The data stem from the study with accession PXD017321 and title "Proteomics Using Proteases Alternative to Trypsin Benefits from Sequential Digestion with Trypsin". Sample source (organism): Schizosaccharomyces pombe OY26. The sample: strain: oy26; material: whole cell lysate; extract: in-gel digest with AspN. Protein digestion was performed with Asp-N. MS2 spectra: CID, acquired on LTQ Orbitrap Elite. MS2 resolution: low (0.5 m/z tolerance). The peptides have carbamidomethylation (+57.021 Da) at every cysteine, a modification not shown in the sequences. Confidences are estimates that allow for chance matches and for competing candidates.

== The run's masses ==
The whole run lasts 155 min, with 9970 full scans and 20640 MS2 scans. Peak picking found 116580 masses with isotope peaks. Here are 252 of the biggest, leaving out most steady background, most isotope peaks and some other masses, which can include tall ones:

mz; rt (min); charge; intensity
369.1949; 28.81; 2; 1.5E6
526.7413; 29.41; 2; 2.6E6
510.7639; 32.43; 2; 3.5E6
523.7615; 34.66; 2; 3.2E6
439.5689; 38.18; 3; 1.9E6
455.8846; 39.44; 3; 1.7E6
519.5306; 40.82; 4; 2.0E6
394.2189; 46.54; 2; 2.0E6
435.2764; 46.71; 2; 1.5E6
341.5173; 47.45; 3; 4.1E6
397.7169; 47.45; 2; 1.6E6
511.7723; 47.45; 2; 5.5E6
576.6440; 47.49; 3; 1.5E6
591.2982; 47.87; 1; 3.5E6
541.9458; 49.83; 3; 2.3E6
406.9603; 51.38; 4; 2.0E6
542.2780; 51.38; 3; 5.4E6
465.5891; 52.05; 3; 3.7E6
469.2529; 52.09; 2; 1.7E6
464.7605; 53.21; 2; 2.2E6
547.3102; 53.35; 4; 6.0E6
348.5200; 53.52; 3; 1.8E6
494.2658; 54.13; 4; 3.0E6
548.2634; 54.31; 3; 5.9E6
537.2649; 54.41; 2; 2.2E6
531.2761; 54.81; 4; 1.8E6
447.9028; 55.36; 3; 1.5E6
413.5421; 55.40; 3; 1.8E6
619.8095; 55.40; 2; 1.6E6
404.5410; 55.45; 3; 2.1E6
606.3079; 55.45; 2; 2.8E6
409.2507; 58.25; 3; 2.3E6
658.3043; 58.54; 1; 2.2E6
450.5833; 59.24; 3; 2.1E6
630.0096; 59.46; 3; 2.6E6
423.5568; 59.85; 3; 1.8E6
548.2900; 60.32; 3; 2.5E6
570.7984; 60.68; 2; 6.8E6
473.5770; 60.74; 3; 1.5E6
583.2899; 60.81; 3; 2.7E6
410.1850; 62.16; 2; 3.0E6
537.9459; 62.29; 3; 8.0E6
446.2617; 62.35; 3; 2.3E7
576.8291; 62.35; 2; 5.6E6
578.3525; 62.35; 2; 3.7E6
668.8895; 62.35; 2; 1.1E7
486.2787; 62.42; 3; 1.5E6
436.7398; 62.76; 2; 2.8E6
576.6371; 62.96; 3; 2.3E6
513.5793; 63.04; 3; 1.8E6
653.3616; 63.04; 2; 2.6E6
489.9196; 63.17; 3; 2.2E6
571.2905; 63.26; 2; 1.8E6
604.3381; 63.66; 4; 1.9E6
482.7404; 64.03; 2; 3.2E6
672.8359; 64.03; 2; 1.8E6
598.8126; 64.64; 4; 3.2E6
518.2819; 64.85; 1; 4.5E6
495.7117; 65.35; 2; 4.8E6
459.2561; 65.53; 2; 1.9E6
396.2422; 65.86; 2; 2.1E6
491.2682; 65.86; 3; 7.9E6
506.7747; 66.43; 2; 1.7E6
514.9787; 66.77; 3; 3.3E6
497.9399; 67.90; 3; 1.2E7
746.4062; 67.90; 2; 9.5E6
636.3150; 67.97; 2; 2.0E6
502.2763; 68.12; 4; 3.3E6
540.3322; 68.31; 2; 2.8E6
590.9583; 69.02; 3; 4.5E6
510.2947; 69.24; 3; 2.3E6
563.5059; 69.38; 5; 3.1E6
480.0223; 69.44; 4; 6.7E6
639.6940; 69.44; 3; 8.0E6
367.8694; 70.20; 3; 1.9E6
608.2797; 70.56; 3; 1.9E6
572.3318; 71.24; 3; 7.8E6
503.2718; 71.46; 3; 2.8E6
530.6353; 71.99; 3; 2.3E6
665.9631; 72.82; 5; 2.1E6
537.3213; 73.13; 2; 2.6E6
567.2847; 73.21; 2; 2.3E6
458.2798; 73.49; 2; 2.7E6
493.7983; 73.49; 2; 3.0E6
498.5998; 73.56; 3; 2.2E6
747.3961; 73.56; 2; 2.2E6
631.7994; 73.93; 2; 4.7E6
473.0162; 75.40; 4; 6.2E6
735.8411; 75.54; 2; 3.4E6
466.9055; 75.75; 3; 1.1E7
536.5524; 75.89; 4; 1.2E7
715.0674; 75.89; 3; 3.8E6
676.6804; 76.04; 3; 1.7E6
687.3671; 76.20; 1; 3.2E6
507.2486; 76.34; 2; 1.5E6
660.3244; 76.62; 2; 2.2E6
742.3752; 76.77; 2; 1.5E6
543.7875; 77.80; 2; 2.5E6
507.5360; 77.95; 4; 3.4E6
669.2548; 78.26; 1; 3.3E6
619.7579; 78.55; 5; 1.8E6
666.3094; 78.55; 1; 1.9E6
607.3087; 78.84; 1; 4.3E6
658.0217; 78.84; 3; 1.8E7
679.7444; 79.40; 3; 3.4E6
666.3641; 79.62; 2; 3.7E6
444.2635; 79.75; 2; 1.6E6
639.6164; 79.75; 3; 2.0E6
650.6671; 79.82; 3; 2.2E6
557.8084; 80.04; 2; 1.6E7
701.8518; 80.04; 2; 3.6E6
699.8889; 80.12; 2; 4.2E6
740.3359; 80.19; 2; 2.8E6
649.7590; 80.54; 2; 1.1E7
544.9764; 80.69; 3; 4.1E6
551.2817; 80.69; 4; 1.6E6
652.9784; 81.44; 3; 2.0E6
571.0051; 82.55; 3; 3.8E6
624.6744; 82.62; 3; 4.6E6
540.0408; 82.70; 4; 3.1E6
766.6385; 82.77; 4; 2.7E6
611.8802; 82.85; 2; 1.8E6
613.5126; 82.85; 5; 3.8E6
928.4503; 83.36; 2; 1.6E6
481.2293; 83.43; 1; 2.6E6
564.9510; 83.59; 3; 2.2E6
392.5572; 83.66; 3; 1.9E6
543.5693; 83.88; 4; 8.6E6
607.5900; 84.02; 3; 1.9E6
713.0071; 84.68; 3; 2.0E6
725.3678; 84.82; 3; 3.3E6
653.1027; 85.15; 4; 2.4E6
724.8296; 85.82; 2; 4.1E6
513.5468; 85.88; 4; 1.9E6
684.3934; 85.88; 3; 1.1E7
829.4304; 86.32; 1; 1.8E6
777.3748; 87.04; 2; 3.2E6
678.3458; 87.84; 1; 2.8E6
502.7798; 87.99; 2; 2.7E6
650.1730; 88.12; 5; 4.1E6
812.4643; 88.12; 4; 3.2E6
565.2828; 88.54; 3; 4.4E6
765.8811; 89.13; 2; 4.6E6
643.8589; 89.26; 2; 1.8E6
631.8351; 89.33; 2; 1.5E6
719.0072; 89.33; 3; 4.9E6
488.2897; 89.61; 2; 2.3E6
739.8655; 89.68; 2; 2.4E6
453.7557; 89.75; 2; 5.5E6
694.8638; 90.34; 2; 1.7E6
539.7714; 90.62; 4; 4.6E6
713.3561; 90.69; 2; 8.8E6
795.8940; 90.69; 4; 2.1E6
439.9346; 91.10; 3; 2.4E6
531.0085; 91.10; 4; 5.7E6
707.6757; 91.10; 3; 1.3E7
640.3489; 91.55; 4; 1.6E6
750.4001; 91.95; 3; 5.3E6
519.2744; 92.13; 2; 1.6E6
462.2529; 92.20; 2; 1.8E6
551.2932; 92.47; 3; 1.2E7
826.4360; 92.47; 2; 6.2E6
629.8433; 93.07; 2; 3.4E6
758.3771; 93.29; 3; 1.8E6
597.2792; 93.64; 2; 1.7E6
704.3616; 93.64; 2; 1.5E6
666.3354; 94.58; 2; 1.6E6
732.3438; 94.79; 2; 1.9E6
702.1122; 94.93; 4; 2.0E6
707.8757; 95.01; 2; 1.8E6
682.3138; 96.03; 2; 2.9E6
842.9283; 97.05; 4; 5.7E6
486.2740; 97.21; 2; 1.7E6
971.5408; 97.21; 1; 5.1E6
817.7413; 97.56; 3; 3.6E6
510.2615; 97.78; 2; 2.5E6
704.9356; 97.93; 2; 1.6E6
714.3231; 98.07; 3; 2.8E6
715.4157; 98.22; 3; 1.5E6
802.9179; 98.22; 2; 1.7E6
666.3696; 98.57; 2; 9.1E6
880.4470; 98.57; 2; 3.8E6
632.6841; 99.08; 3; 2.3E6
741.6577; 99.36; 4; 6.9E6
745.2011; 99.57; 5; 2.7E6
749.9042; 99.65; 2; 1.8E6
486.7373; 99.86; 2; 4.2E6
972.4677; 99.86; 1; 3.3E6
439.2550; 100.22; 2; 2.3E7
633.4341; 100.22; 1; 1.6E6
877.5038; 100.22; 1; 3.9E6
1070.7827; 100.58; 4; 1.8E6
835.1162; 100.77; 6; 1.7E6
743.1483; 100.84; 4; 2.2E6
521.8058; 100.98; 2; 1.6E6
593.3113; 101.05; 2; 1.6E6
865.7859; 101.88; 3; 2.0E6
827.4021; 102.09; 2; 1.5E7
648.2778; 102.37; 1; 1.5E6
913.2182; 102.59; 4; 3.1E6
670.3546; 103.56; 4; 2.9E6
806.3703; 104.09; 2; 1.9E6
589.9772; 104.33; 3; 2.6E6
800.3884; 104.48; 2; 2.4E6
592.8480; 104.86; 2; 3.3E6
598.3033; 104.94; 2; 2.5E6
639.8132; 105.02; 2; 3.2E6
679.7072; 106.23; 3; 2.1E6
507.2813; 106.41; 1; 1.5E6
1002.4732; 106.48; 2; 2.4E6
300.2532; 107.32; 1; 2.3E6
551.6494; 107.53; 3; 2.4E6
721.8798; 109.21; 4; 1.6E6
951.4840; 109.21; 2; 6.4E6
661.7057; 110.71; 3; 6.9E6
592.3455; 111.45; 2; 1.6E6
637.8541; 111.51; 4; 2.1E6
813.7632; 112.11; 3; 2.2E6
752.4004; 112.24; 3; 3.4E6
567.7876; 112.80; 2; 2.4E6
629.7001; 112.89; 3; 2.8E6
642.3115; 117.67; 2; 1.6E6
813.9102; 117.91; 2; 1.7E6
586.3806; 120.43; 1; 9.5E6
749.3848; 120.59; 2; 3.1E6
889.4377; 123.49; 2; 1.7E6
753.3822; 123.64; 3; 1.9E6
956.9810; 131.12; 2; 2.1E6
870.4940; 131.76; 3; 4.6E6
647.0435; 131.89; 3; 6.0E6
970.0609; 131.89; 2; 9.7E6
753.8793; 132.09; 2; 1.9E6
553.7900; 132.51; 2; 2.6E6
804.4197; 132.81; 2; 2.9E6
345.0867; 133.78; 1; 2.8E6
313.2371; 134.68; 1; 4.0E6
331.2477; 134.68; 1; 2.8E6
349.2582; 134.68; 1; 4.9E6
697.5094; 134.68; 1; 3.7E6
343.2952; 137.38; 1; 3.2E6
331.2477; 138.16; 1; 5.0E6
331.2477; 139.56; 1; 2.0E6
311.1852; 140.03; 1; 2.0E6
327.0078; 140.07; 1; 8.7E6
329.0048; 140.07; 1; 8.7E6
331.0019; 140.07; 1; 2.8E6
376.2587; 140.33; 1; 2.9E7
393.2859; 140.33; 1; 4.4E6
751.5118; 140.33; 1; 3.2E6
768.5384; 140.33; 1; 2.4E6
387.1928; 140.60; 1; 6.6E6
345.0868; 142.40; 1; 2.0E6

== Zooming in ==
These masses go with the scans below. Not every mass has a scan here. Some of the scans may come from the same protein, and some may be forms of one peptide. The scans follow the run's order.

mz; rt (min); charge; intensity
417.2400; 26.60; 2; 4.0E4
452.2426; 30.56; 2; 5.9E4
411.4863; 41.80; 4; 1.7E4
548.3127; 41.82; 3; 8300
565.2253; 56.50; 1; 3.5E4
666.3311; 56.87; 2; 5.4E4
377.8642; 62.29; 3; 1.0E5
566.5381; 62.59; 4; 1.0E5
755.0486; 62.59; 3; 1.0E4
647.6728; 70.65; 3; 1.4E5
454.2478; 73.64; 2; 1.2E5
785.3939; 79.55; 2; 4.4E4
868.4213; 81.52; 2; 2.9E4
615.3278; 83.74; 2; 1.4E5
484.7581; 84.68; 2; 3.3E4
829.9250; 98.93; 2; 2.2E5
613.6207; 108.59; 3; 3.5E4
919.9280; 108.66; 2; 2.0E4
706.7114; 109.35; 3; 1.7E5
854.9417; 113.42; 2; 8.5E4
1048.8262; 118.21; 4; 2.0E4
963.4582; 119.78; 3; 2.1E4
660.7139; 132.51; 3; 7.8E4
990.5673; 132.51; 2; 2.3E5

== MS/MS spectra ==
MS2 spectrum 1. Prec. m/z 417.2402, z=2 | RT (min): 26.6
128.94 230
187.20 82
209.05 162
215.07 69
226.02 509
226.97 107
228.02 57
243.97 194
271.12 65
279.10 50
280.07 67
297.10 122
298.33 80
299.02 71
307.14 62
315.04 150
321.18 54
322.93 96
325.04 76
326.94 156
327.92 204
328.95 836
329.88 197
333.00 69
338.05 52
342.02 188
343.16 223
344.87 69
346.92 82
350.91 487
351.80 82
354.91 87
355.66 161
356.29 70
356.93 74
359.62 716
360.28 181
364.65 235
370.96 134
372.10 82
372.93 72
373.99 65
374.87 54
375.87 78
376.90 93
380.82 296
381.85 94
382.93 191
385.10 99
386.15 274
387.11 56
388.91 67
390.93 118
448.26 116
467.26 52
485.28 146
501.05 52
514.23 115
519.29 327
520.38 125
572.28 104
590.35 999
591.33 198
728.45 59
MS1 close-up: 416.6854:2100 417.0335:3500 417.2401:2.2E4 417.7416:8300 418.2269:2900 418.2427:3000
Best match: DKAAKTLS
Reliability: 0.99
Protein: Heat shock protein 104 (hsp104, O94641)
Peak annotations: y6 at 590.35, y7^2 at 359.62, b2-18 at 226.02, y7-18^2 at 350.91, y5 at 519.29, b4 at 386.15, y6 M+1 at 591.33, b2 at 243.97, b3 at 315.04, y5 M+1 at 520.38, b3-18 at 297.10, y4 at 448.26, b5 at 514.23, y6-18 at 572.28, b7 at 728.45, b4 M+1 at 387.11

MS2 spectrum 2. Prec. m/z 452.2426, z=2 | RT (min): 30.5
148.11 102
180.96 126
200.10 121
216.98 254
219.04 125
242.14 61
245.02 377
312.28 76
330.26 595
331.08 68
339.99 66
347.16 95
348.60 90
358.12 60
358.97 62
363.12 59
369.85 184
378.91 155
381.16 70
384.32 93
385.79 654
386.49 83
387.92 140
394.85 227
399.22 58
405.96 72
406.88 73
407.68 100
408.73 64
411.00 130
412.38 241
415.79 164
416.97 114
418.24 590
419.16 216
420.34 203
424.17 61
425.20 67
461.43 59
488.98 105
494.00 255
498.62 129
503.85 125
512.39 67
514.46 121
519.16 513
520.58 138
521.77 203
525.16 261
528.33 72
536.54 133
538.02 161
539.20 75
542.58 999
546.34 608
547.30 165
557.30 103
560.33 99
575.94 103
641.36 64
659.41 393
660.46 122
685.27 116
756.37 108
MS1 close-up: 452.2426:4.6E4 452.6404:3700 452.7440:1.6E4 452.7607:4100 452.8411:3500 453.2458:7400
Best match: DELKAKAE
Reliability: 0.99
Protein: Heat shock protein 104 (hsp104, O94641)
Peak annotations: y5 at 546.34, a3 or y6^2 at 330.26, y4 at 418.24, y6 at 659.41, b2 at 245.02, a2 at 216.98, y7^2 at 394.85, y4 M+1 at 419.16, y5 M+1 at 547.30, y2 at 219.04, y6 M+1 at 660.46, b6 at 685.27, b7 at 756.37, b5 at 557.30, y1 at 148.11, y3 at 347.16, y5-18 at 528.33, y6-18 at 641.36, b3 at 358.12

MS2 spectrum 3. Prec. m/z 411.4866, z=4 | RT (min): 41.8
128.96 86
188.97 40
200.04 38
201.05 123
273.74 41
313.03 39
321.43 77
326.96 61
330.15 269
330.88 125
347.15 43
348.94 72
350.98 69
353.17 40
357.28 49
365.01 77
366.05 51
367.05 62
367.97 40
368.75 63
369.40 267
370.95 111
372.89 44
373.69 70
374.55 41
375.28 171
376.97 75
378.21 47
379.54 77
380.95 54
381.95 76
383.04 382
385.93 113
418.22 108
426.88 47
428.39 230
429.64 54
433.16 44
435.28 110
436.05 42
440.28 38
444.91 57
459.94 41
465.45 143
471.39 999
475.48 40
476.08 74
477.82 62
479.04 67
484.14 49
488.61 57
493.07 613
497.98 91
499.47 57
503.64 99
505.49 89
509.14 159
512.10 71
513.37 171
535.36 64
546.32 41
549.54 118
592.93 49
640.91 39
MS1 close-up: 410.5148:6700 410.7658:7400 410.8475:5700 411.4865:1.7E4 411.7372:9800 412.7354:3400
Compared with scan 2, the neutral mass is about 739.45 Da heavier. Recurring here: scan 2's y3, y4 and y5.
Best match: DAKRRLDELKAKAE
Reliability: 0.99
Protein: Heat shock protein 104 (hsp104, O94641)
Peak annotations: b4 at 471.39, b8^2 at 493.07, y3-17 or y6^2 at 330.15, b7^2 at 428.39, y9^2 at 509.14, y2-18 at 201.05, b9^2 at 549.54, b6^2 at 370.95, y4 at 418.22, y3 at 347.15, y5 at 546.32

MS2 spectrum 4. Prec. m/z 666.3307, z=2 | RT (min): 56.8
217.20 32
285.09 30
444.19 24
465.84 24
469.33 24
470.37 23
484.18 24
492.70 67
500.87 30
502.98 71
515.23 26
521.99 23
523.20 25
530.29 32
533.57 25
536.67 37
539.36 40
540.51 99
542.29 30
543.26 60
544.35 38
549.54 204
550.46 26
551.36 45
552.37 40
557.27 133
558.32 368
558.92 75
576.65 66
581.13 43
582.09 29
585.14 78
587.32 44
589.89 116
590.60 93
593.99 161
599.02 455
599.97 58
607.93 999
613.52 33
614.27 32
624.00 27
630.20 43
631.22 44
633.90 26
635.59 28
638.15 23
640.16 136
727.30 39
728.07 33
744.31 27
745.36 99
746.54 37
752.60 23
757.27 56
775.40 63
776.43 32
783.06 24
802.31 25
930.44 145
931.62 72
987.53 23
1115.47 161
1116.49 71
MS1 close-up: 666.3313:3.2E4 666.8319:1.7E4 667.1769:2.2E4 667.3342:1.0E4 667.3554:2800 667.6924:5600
Best match: DDGRITSGQGQVV
Reliability: 0.99
Protein: Heat shock protein 104 (hsp104, O94641)
Peak annotations: b12^2 at 607.93, b12-18^2 at 599.02, b11^2 at 558.32, b11 at 1115.47, b9 at 930.44, b6-18 at 640.16, b5 at 557.27, b7 at 745.36, b9 M+1 at 931.62, b11 M+1 at 1116.49, y8 at 775.40, y6 at 587.32, b7-18 at 727.30, b7 M+1 at 746.54, y2 at 217.20, y5 at 530.29, y8 M+1 at 776.43, b8 at 802.31, b4 at 444.19, b10 at 987.53

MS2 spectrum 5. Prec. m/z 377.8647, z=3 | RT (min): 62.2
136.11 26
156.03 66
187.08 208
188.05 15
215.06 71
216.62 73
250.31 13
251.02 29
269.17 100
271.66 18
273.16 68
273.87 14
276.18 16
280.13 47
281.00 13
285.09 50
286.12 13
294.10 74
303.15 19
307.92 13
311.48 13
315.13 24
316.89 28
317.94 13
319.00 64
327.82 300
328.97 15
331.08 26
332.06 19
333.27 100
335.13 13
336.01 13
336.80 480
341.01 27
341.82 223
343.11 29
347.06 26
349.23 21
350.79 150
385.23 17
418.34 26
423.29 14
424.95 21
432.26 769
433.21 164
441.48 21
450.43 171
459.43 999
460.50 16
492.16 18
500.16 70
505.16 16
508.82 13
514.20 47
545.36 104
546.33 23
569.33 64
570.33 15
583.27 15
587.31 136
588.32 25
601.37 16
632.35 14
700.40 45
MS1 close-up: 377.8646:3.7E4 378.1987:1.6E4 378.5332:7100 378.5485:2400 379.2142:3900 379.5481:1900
Best match: DVRESLYIH
Reliability: 0.99
Protein: Cell wall biosynthesis/cell cycle regulator smi1 (smi1, O14362)
Peak annotations: y7^2 at 459.43, y3 at 432.26, b6-18^2 at 341.82, a2 at 187.08, y7-18^2 at 450.43, y3 M+1 at 433.21, b6^2 at 350.79, b5 at 587.31, y4 at 545.36, y2 at 269.17, b5^2 at 294.10, y3^2 at 216.62, b2 at 215.06, y4^2 at 273.16, y1 at 156.03, b5-18 at 569.33, b6 at 700.40, y5^2 at 316.89, Y immonium at 136.11, b5 M+1 at 588.32, y4 M+1 at 546.33, b5-18 M+1 at 570.33

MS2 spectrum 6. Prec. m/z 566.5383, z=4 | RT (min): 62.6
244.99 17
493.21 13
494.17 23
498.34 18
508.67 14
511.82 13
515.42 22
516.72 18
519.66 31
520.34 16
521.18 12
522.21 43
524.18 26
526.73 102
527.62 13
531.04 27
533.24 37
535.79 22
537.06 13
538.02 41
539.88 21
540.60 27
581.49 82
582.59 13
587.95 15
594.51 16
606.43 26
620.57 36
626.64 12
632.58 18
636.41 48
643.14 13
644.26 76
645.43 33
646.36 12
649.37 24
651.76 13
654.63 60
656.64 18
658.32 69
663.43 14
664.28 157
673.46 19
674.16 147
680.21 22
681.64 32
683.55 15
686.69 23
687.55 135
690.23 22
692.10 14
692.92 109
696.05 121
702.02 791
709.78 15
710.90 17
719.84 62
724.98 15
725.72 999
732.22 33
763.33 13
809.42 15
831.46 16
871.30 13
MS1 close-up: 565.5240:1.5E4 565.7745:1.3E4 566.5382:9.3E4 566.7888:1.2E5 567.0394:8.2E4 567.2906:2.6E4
Best match: DELKAKAEDAERRNDFTLAA
Reliability: 0.99
Protein: Heat shock protein 104 (hsp104, O94641)
Peak annotations: b19^3 at 725.72, b18^3 at 702.02, b17^3 at 664.28, y18^3 at 674.16, b18-18^3 or b18-17^3 at 696.05, b15^3 at 581.49, y5 at 522.21

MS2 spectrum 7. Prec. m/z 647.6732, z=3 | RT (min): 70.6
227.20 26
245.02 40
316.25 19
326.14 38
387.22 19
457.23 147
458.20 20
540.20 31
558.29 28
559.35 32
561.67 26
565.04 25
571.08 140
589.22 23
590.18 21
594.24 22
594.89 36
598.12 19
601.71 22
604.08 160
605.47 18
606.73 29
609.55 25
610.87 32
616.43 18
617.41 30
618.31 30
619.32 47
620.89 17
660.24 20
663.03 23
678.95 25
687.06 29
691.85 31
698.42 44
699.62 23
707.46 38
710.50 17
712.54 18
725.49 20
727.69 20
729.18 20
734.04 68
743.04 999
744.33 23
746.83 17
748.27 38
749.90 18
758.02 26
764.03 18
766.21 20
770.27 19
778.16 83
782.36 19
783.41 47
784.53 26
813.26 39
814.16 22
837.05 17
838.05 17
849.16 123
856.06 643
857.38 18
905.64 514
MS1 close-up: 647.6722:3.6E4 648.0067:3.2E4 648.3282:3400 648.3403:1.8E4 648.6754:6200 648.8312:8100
Best match: DEAAAAVRVTRESQPEVL
Reliability: 0.99
Protein: Heat shock protein 104 (hsp104, O94641)
Peak annotations: b14^2 at 743.04, b16^2 at 856.06, b17^2 at 905.64, b17^3 at 604.08, y4 at 457.23, b11^2 or b16^3 at 571.08, y16^2 at 849.16, y14^2 at 778.16, b2 at 245.02, b13^2 at 678.95

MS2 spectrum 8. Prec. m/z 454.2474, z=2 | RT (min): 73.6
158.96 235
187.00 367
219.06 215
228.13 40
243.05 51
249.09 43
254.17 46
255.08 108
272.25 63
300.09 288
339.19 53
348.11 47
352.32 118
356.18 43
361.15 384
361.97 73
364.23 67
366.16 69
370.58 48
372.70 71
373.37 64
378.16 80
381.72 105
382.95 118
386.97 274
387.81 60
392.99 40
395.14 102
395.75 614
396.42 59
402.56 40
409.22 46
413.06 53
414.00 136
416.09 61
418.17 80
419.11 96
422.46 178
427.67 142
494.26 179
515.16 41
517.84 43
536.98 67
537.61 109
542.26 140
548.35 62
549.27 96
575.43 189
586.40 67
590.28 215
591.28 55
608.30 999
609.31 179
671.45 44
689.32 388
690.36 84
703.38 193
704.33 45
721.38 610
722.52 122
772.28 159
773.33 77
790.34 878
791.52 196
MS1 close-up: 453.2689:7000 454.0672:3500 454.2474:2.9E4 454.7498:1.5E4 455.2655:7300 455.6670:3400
Best match: DALNKFTV
Reliability: 0.99
Protein: Heat shock protein 104 (hsp104, O94641)
Peak annotations: y5 at 608.30, b7 at 790.34, b7^2 at 395.75, y6 at 721.38, b6 at 689.32, y6^2 at 361.15, b2 at 187.00, b3 at 300.09, a2 at 158.96, y5-18 at 590.28, y2 at 219.06, b7 M+1 at 791.52, y6-18 at 703.38, y5 M+1 at 609.31, y4 at 494.26, b7-18 at 772.28, b5 at 542.26, b4 at 414.00, y6 M+1 at 722.52, b6 M+1 at 690.36, y3 at 366.16, y3-18 at 348.11

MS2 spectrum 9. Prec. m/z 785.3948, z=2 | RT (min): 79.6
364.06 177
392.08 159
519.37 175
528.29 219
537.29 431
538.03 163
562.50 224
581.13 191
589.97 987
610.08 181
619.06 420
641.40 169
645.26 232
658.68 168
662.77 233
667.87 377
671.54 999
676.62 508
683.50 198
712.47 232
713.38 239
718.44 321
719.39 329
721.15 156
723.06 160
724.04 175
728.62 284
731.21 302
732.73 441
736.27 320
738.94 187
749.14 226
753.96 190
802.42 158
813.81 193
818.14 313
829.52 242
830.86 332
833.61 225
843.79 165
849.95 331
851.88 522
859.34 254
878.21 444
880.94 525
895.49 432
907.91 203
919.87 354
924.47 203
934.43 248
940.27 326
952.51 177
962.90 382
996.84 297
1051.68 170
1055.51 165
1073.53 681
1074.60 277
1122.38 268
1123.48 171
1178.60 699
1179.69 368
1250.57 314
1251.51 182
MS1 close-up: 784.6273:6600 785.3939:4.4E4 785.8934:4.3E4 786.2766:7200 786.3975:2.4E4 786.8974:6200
Relative to scan 1, the neutral mass is about 736.31 Da heavier. Shared peaks include scan 1's y5. Shifted by that mass: scan 1's b4 to 1122.38 (b10 here), b5 to 1250.57 (b11 here).
Best match: [Acetyl]-ADYPFTDKAAKTLS
Reliability: 0.99
Protein: Heat shock protein 104 (hsp104, O94641)
Peak annotations: y12^2 at 671.54, y11^2 at 589.97, y11 at 1178.60, y11 M+1 at 1179.69, y7 at 718.44, b11 at 1250.57, b10 at 1122.38, y9 at 934.43, b11 M+1 at 1251.51, a3 at 364.06, y5 at 519.37, b10 M+1 at 1123.48, b3 at 392.08

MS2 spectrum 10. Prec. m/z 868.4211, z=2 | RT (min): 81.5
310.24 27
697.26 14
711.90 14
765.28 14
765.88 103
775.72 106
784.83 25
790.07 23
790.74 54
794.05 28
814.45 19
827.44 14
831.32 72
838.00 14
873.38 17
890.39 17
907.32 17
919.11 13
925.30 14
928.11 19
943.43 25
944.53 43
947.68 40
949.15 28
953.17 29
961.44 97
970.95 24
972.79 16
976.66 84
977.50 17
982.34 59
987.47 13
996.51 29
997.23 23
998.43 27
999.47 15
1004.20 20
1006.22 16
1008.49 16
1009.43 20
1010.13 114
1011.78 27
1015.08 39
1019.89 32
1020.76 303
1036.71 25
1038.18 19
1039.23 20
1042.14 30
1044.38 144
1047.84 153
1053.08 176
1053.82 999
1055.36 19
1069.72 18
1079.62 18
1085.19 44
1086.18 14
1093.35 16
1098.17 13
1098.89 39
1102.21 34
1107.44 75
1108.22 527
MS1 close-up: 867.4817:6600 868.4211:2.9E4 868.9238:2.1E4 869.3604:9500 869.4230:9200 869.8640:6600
Best match: DVTNSANSTAPSTGTTVL
Reliability: 0.60
Alternatives: none of these, probability 0.40
Protein: Cell wall biosynthesis/cell cycle regulator smi1 (smi1, O14362), if the peptide is right
Peak annotations: y8 at 775.72, b10 at 961.44, b10-17 at 944.53, y10 at 947.68, b10-18 at 943.43

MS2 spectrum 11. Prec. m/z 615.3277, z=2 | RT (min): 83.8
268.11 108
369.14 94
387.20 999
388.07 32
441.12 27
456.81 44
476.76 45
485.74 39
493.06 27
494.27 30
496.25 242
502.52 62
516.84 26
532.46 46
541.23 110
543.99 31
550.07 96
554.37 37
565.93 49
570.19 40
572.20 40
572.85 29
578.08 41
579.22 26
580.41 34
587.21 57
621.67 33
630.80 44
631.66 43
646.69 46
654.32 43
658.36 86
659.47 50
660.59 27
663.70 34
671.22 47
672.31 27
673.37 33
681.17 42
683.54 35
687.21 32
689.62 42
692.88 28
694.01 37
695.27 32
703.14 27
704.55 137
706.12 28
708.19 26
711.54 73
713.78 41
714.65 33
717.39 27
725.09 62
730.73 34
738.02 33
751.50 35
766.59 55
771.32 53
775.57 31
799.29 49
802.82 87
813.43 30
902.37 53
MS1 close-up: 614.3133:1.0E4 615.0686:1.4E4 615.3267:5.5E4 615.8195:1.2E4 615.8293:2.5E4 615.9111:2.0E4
Best match: DLTELARNGQL
Reliability: 0.90
Protein: Heat shock protein 104 (hsp104, O94641)
Peak annotations: b10^2 at 550.07, y6 at 658.36, y5 at 587.21, b7 at 799.29, b5 at 572.20, b4-18 at 441.12

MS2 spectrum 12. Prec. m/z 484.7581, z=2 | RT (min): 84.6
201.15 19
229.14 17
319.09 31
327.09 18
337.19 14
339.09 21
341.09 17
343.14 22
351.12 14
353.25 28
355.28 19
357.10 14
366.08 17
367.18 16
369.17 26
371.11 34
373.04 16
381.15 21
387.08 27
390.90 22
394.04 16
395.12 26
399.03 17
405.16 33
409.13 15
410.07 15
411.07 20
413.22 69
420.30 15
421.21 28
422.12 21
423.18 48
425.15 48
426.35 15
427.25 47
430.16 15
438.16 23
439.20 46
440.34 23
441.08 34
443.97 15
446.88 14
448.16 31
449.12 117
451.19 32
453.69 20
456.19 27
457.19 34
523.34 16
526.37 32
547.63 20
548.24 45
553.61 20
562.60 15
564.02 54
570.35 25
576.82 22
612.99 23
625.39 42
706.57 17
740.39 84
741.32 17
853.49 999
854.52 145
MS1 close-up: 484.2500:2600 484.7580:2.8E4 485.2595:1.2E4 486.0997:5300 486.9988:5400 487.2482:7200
Best match: DLKYYGIP
Reliability: 0.95
Protein: Heat shock protein 104 (hsp104, O94641)
Peak annotations: y7 at 853.49, y7 M+1 at 854.52, y4 at 449.12, y6 or b6 at 740.39

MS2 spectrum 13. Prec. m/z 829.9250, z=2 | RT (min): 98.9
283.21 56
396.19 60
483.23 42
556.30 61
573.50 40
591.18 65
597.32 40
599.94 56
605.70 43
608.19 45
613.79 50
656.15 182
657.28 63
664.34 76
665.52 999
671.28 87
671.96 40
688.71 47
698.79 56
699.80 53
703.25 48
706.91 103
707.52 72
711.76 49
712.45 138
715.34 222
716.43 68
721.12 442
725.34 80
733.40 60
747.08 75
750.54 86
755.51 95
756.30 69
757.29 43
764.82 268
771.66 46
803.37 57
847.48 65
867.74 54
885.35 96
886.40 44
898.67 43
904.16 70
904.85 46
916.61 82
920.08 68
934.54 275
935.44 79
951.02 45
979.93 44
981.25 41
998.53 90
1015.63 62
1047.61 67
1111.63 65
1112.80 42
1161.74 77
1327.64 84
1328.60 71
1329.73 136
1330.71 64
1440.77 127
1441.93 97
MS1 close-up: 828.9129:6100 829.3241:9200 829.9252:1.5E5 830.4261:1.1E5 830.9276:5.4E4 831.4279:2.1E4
Best match: DDVPANLSNCKLLSL
Reliability: 0.99
Protein: Heat shock protein 104 (hsp104, O94641)
Peak annotations: y12^2 at 665.52, b13^2 at 721.12, y8 at 934.54, y6-18 or y13^2 at 715.34, y12 at 1329.73, b13 at 1440.77, b13 M+1 at 1441.93, b14-18^2 at 755.51, b12 at 1327.64, y8-18 at 916.61, b7 at 725.34, y8 M+1 at 935.44, y10 at 1161.74, b12 M+1 at 1328.60, y9 at 1047.61, y7 at 847.48, y12 M+1 at 1330.71, y5-17 at 556.30, y6 at 733.40, y5 at 573.50

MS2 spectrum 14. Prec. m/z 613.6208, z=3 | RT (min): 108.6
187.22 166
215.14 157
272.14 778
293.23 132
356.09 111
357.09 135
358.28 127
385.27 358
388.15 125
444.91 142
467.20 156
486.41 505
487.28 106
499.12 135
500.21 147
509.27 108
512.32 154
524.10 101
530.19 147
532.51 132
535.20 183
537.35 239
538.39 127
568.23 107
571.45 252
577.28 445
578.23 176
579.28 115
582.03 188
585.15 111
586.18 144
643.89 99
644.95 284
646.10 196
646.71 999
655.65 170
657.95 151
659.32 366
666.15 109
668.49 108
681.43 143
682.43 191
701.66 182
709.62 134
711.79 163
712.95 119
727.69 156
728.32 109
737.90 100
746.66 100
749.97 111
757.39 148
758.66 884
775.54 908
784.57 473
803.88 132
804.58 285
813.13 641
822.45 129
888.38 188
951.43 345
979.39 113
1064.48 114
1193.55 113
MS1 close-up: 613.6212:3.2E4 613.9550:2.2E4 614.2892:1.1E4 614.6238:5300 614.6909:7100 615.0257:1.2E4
Best match: DVDSLEYELECTLPR
Reliability: 0.99
Protein: Cell wall biosynthesis/cell cycle regulator smi1 (smi1, O14362)
Peak annotations: y6 at 775.54, y2 at 272.14, y13^2 at 813.13, y4 at 486.41, b13^2 at 784.57, b6 at 659.32, y3 at 385.27, b8 at 951.43, y7 at 888.38, y10^2 at 655.65, a2 at 187.22, y11^2 at 711.79, b2 at 215.14, b12^2 at 727.69, b5-18 at 512.32, y6-18 at 757.39, b5 at 530.19, y7^2 at 444.91, b7 at 822.45, b9 at 1064.48, b10 at 1193.55, y8^2 at 509.27, b11-18^2 at 668.49, y4 M+1 at 487.28

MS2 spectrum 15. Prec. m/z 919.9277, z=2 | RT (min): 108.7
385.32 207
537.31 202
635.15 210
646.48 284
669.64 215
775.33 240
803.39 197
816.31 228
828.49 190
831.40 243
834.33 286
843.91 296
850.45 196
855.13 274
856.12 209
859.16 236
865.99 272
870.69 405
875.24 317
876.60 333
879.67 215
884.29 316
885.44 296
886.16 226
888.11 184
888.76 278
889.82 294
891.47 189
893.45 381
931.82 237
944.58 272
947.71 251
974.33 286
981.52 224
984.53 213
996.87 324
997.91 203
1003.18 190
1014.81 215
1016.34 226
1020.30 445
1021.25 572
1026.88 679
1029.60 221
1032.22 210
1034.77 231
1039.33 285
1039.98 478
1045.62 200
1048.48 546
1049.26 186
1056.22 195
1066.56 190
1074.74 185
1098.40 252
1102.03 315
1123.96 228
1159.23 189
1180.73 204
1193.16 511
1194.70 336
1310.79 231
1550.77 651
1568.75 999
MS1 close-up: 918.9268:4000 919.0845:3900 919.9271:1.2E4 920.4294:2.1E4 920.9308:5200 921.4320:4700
Same neutral mass as scan 14, in a different charge state and at about the same time. Shared peaks include that scan's y3, y6 and y7.
Best match: DVDSLEYELECTLPR
Reliability: 0.90
Protein: Cell wall biosynthesis/cell cycle regulator smi1 (smi1, O14362)
Peak annotations: y5 at 646.48, y7 at 888.76, y6 at 775.33, y3 at 385.32, y9 at 1180.73

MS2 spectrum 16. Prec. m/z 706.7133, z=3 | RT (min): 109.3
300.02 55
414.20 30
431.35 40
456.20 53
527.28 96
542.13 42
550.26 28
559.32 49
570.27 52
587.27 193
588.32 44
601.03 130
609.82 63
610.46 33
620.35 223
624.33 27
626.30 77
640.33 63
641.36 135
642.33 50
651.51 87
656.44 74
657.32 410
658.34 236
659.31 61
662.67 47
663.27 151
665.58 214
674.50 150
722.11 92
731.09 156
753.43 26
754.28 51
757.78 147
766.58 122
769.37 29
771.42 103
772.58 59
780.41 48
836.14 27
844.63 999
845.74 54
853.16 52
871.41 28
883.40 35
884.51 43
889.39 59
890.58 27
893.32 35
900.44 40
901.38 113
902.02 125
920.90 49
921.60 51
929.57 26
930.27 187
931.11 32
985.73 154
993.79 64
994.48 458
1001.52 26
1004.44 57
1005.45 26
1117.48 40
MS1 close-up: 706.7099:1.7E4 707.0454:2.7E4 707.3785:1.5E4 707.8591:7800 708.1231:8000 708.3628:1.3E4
Best match: DALNKFTVDLTELARNGQL
Reliability: 0.99
Protein: Heat shock protein 104 (hsp104, O94641)
Peak annotations: b15^2 at 844.63, b18^2 at 994.48, b17^3 at 620.35, y5 at 587.27, b17^2 at 930.27, b13^2 at 731.09, b18^3 at 663.27, b12^2 at 674.50, b14-18^2 or b14-17^2 at 757.78, y6-17 at 641.36, b11-18^2 or y16-18^3 at 601.03, b14^2 at 766.58, y7 at 771.42, b13-18^2 at 722.11, y6-18 at 640.33, b11^2 at 609.82, y7 M+1 at 772.58, b8 at 889.39, b9 at 1004.44, y15^2 at 853.16, y5-17 at 570.27, y6-17 M+1 at 642.33, b10^2 at 559.32, y5 M+1 at 588.32, b5 at 542.13, y4 at 431.35, b10 at 1117.48, y8 at 900.44, y8-17 at 883.40, b8-18 at 871.41, b8 M+1 at 890.58, y9 at 1001.52, y7-18 at 753.43, b9 M+1 at 1005.45

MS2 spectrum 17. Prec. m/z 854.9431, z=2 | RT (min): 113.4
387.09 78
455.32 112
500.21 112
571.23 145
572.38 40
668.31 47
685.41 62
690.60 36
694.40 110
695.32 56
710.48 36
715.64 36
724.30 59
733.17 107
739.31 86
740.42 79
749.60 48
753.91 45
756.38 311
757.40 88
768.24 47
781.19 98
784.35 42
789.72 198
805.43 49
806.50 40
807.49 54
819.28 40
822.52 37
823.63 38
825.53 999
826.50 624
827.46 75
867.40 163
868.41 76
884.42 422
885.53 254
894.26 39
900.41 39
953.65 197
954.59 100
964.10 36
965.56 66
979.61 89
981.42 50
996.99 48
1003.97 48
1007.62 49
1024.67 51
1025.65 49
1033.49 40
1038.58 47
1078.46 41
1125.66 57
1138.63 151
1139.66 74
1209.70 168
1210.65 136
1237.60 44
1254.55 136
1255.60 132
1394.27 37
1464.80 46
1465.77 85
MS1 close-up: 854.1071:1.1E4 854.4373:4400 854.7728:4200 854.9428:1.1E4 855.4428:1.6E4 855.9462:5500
Best match: DAEAIANAQPGSEPLLI
Reliability: 0.99
Protein: Heat shock protein 104 (hsp104, O94641)
Peak annotations: y8 at 825.53, y8 M+1 at 826.50, b9 at 884.42, b8 at 756.38, b9 M+1 at 885.53, y9 at 953.65, y12 at 1209.70, b9-17 at 867.40, y11 at 1138.63, b6 at 571.23, b13 at 1254.55, y12 M+1 at 1210.65, b13 M+1 at 1255.60, y4 at 455.32, b5 at 500.21, y9 M+1 at 954.59, b8 M+1 at 757.40, b8-17 at 739.31, b4 at 387.09, b9-17 M+1 at 868.41, y11 M+1 at 1139.66, b7 at 685.41, b12 at 1125.66, y8-18 at 807.49, y10 at 1024.67, b10 at 981.42, y10-17 at 1007.62, b11 at 1038.58, b7-17 at 668.31, b15 at 1464.80, b13-17 at 1237.60, b6 M+1 at 572.38, y7-18 at 710.48

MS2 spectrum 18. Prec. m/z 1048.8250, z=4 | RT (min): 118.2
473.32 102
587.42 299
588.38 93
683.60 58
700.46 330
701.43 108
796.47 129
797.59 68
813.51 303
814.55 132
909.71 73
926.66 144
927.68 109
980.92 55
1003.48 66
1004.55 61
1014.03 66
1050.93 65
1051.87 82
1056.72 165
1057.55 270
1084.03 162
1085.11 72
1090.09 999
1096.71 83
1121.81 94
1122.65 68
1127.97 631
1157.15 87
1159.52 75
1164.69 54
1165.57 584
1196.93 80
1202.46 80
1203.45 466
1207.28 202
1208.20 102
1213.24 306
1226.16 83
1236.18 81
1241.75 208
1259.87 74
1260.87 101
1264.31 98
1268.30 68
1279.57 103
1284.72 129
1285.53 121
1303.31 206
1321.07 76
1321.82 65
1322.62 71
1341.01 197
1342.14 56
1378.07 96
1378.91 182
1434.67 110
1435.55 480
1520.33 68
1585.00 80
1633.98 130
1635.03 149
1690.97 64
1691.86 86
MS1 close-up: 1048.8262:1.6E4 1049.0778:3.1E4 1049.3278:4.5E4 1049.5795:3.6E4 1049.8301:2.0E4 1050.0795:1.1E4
Best match: DLLGSAGYSPAYGARPLNRVIQNQVLNPMAVLILNGQLR
Reliability: 0.90
Protein: Heat shock protein 104 (hsp104, O94641)
Peak annotations: y25^2 at 1435.55, y6 at 700.46, y7 at 813.51, y5 at 587.42, b30^3 at 1056.72, y8 at 926.66, y7 M+1 at 814.55, b31^2 or y15-17 at 1633.98, y36^3 at 1284.72, y7-17 at 796.47, b27^2 at 1434.67, y8 M+1 at 927.68, y6 M+1 at 701.43, y4 at 473.32, b26^2 at 1378.07, y5 M+1 at 588.38, y10 at 1096.71, b25^2 at 1321.07, y8-17 at 909.71, y7-17 M+1 at 797.59

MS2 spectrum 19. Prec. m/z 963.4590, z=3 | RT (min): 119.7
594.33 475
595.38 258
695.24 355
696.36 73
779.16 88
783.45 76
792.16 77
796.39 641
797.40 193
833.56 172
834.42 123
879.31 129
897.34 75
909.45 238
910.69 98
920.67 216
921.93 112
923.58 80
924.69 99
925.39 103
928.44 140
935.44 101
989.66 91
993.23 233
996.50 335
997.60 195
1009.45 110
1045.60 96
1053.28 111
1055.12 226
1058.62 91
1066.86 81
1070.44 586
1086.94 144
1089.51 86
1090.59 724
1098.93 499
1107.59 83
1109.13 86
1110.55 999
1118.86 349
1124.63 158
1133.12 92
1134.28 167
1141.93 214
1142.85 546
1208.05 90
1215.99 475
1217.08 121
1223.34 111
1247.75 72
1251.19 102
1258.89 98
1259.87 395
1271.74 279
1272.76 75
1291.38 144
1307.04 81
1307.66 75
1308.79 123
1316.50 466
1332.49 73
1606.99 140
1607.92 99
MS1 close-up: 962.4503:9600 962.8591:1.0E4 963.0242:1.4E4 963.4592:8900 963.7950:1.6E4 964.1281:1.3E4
Best match: [Acetyl]-SKNSFSSMANSVTSFFQSLTTPNRHA
Reliability: 0.99
Protein: Cell wall biosynthesis/cell cycle regulator smi1 (smi1, O14362)
Peak annotations: y7 at 796.39, y20^2 at 1098.93, y5 at 594.33, y22^2 at 1215.99, y24^2 at 1316.50, y6 at 695.24, y9 at 996.50, y11 at 1271.74, y8 at 909.45, y19^2 at 1055.12, y25^3 at 920.67, y21^2 at 1141.93, y9 M+1 at 997.60, y7 M+1 at 797.40, y10 at 1124.63, y21-18^2 at 1133.12, y18^2 at 989.66, y10-17 at 1107.59, y16^2 at 897.34, y11 M+1 at 1272.76, y6 M+1 at 696.36

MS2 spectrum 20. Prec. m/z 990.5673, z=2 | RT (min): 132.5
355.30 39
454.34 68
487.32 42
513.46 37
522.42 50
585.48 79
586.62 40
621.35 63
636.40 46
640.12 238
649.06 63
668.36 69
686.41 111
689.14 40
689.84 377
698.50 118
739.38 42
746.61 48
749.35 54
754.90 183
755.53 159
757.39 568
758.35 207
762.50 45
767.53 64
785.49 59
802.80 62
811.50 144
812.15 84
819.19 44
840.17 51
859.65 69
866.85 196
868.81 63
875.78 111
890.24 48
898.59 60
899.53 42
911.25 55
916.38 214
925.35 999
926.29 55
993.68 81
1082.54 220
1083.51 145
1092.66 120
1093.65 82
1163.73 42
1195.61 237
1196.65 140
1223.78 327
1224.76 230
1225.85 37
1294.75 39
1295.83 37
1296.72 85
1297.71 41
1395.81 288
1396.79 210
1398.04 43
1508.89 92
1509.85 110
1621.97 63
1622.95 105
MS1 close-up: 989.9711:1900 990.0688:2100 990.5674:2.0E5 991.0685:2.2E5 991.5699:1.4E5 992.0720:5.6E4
Best match: DEIEKAAPEVLTVLLQVL
Reliability: 0.99
Protein: Heat shock protein 104 (hsp104, O94641)
Peak annotations: b17^2 at 925.35, b7 at 757.39, y11 at 1223.78, b13 at 1395.81, b11 at 1195.61, y11 M+1 at 1224.76, b10 at 1082.54, b13 M+1 at 1396.79, b7 M+1 at 758.35, b14^2 at 754.90, b10 M+1 at 1083.51, b15^2 at 811.50, b11 M+1 at 1196.65, b13^2 at 698.50, b16^2 at 875.78, b6 at 686.41, y15 at 1622.95, b14 at 1508.89, b12 at 1296.72, y15^2 at 812.15, y5 at 585.48, b6-18 at 668.36, y4-18 at 454.34, y7-18 at 767.53, b15 at 1621.97, y8 at 898.59, y7 at 785.49, b7-18 at 739.38, b4 at 487.32, y8 M+1 at 899.53, b12 M+1 at 1297.71, y5 M+1 at 586.62, y12 at 1294.75, y12 M+1 at 1295.83

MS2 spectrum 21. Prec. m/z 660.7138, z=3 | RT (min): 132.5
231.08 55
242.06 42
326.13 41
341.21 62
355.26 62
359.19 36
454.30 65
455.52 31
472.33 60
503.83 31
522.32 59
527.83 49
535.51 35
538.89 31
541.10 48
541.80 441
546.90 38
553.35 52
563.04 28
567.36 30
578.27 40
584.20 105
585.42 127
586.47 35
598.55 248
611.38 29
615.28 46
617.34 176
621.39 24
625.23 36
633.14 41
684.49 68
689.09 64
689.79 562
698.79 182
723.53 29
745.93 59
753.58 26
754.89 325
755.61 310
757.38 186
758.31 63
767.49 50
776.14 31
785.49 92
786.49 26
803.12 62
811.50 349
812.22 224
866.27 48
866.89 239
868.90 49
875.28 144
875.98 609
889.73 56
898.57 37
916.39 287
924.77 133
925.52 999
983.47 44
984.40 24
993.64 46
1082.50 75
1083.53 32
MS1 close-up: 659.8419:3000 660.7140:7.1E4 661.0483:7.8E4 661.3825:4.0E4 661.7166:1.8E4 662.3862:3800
Same neutral mass as scan 20, at another charge and at about the same time. The peaks in common include scan 20's b13^2, b14^2, b15^2, b16^2, y5, y7, y8 and y15^2.
Best match: DEIEKAAPEVLTVLLQVL
Reliability: 0.99
Protein: Heat shock protein 104 (hsp104, O94641)
Peak annotations: b16^2 at 875.98, b10^2 at 541.80, b15^2 at 811.50, b14^2 at 754.89, b17-18^2 or b17-17^2 at 916.39, b11^2 at 598.55, b16-18^2 or b16-17^2 at 866.89, y15^2 at 812.22, b7 at 757.38, b13^2 at 698.79, y17-17^2 or b17^2 at 924.77, y5 at 585.42, y7 at 785.49, b10 at 1082.50, y6 at 684.49, y4-18 at 454.30, b7 M+1 at 758.31, y4 at 472.33, y2 at 231.08, y7-18 at 767.49, b5 at 615.28, b9 at 983.47, y8 at 898.57, y3 at 359.19, y5 M+1 at 586.47, b10 M+1 at 1083.53, y5-18 at 567.36, y7 M+1 at 786.49, b9 M+1 at 984.40

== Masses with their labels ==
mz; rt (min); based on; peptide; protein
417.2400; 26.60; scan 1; DKAAKTLS; hsp104
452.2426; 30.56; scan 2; DELKAKAE; hsp104
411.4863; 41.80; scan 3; DAKRRLDELKAKAE; hsp104
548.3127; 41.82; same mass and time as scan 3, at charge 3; DAKRRLDELKAKAE; hsp104
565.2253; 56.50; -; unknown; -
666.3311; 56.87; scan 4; DDGRITSGQGQVV; hsp104
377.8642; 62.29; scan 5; DVRESLYIH; smi1
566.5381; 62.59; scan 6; DELKAKAEDAERRNDFTLAA; hsp104
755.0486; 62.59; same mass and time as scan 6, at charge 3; DELKAKAEDAERRNDFTLAA; hsp104
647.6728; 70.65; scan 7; DEAAAAVRVTRESQPEVL; hsp104
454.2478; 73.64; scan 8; DALNKFTV; hsp104
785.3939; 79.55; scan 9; [Acetyl]-ADYPFTDKAAKTLS; hsp104
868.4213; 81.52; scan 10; DVTNSANSTAPSTGTTVL (uncertain); smi1, if the peptide is right
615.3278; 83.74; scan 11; DLTELARNGQL; hsp104
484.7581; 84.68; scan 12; DLKYYGIP; hsp104
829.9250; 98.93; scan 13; DDVPANLSNCKLLSL; hsp104
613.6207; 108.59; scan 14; DVDSLEYELECTLPR; smi1
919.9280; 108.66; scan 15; DVDSLEYELECTLPR; smi1
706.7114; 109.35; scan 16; DALNKFTVDLTELARNGQL; hsp104
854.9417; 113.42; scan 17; DAEAIANAQPGSEPLLI; hsp104
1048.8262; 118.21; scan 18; DLLGSAGYSPAYGARPLNRVIQNQVLNPMAVLILNGQLR; hsp104
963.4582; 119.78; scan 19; [Acetyl]-SKNSFSSMANSVTSFFQSLTTPNRHA; smi1
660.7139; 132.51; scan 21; DEIEKAAPEVLTVLLQVL; hsp104
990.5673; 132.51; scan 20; DEIEKAAPEVLTVLLQVL; hsp104

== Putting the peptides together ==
- Scans 1, 2, 3, 4, 6, 7, 8, 9, 11, 12, 13, 16, 17, 18, 20 and 21: 15 peptides of Heat shock protein 104 (hsp104, O94641). These scans cover residues 2-15, 162-180, 229-243, 399-416, 478-511, 528-544, 693-723 and 822-860 of its 905 residues.
- Scans 5, 14, 15 and 19: 3 peptides of Cell wall biosynthesis/cell cycle regulator smi1 (smi1, O14362). These scans cover residues 2-27 and 158-181 of its 504 residues. Scan 10 may belong here too.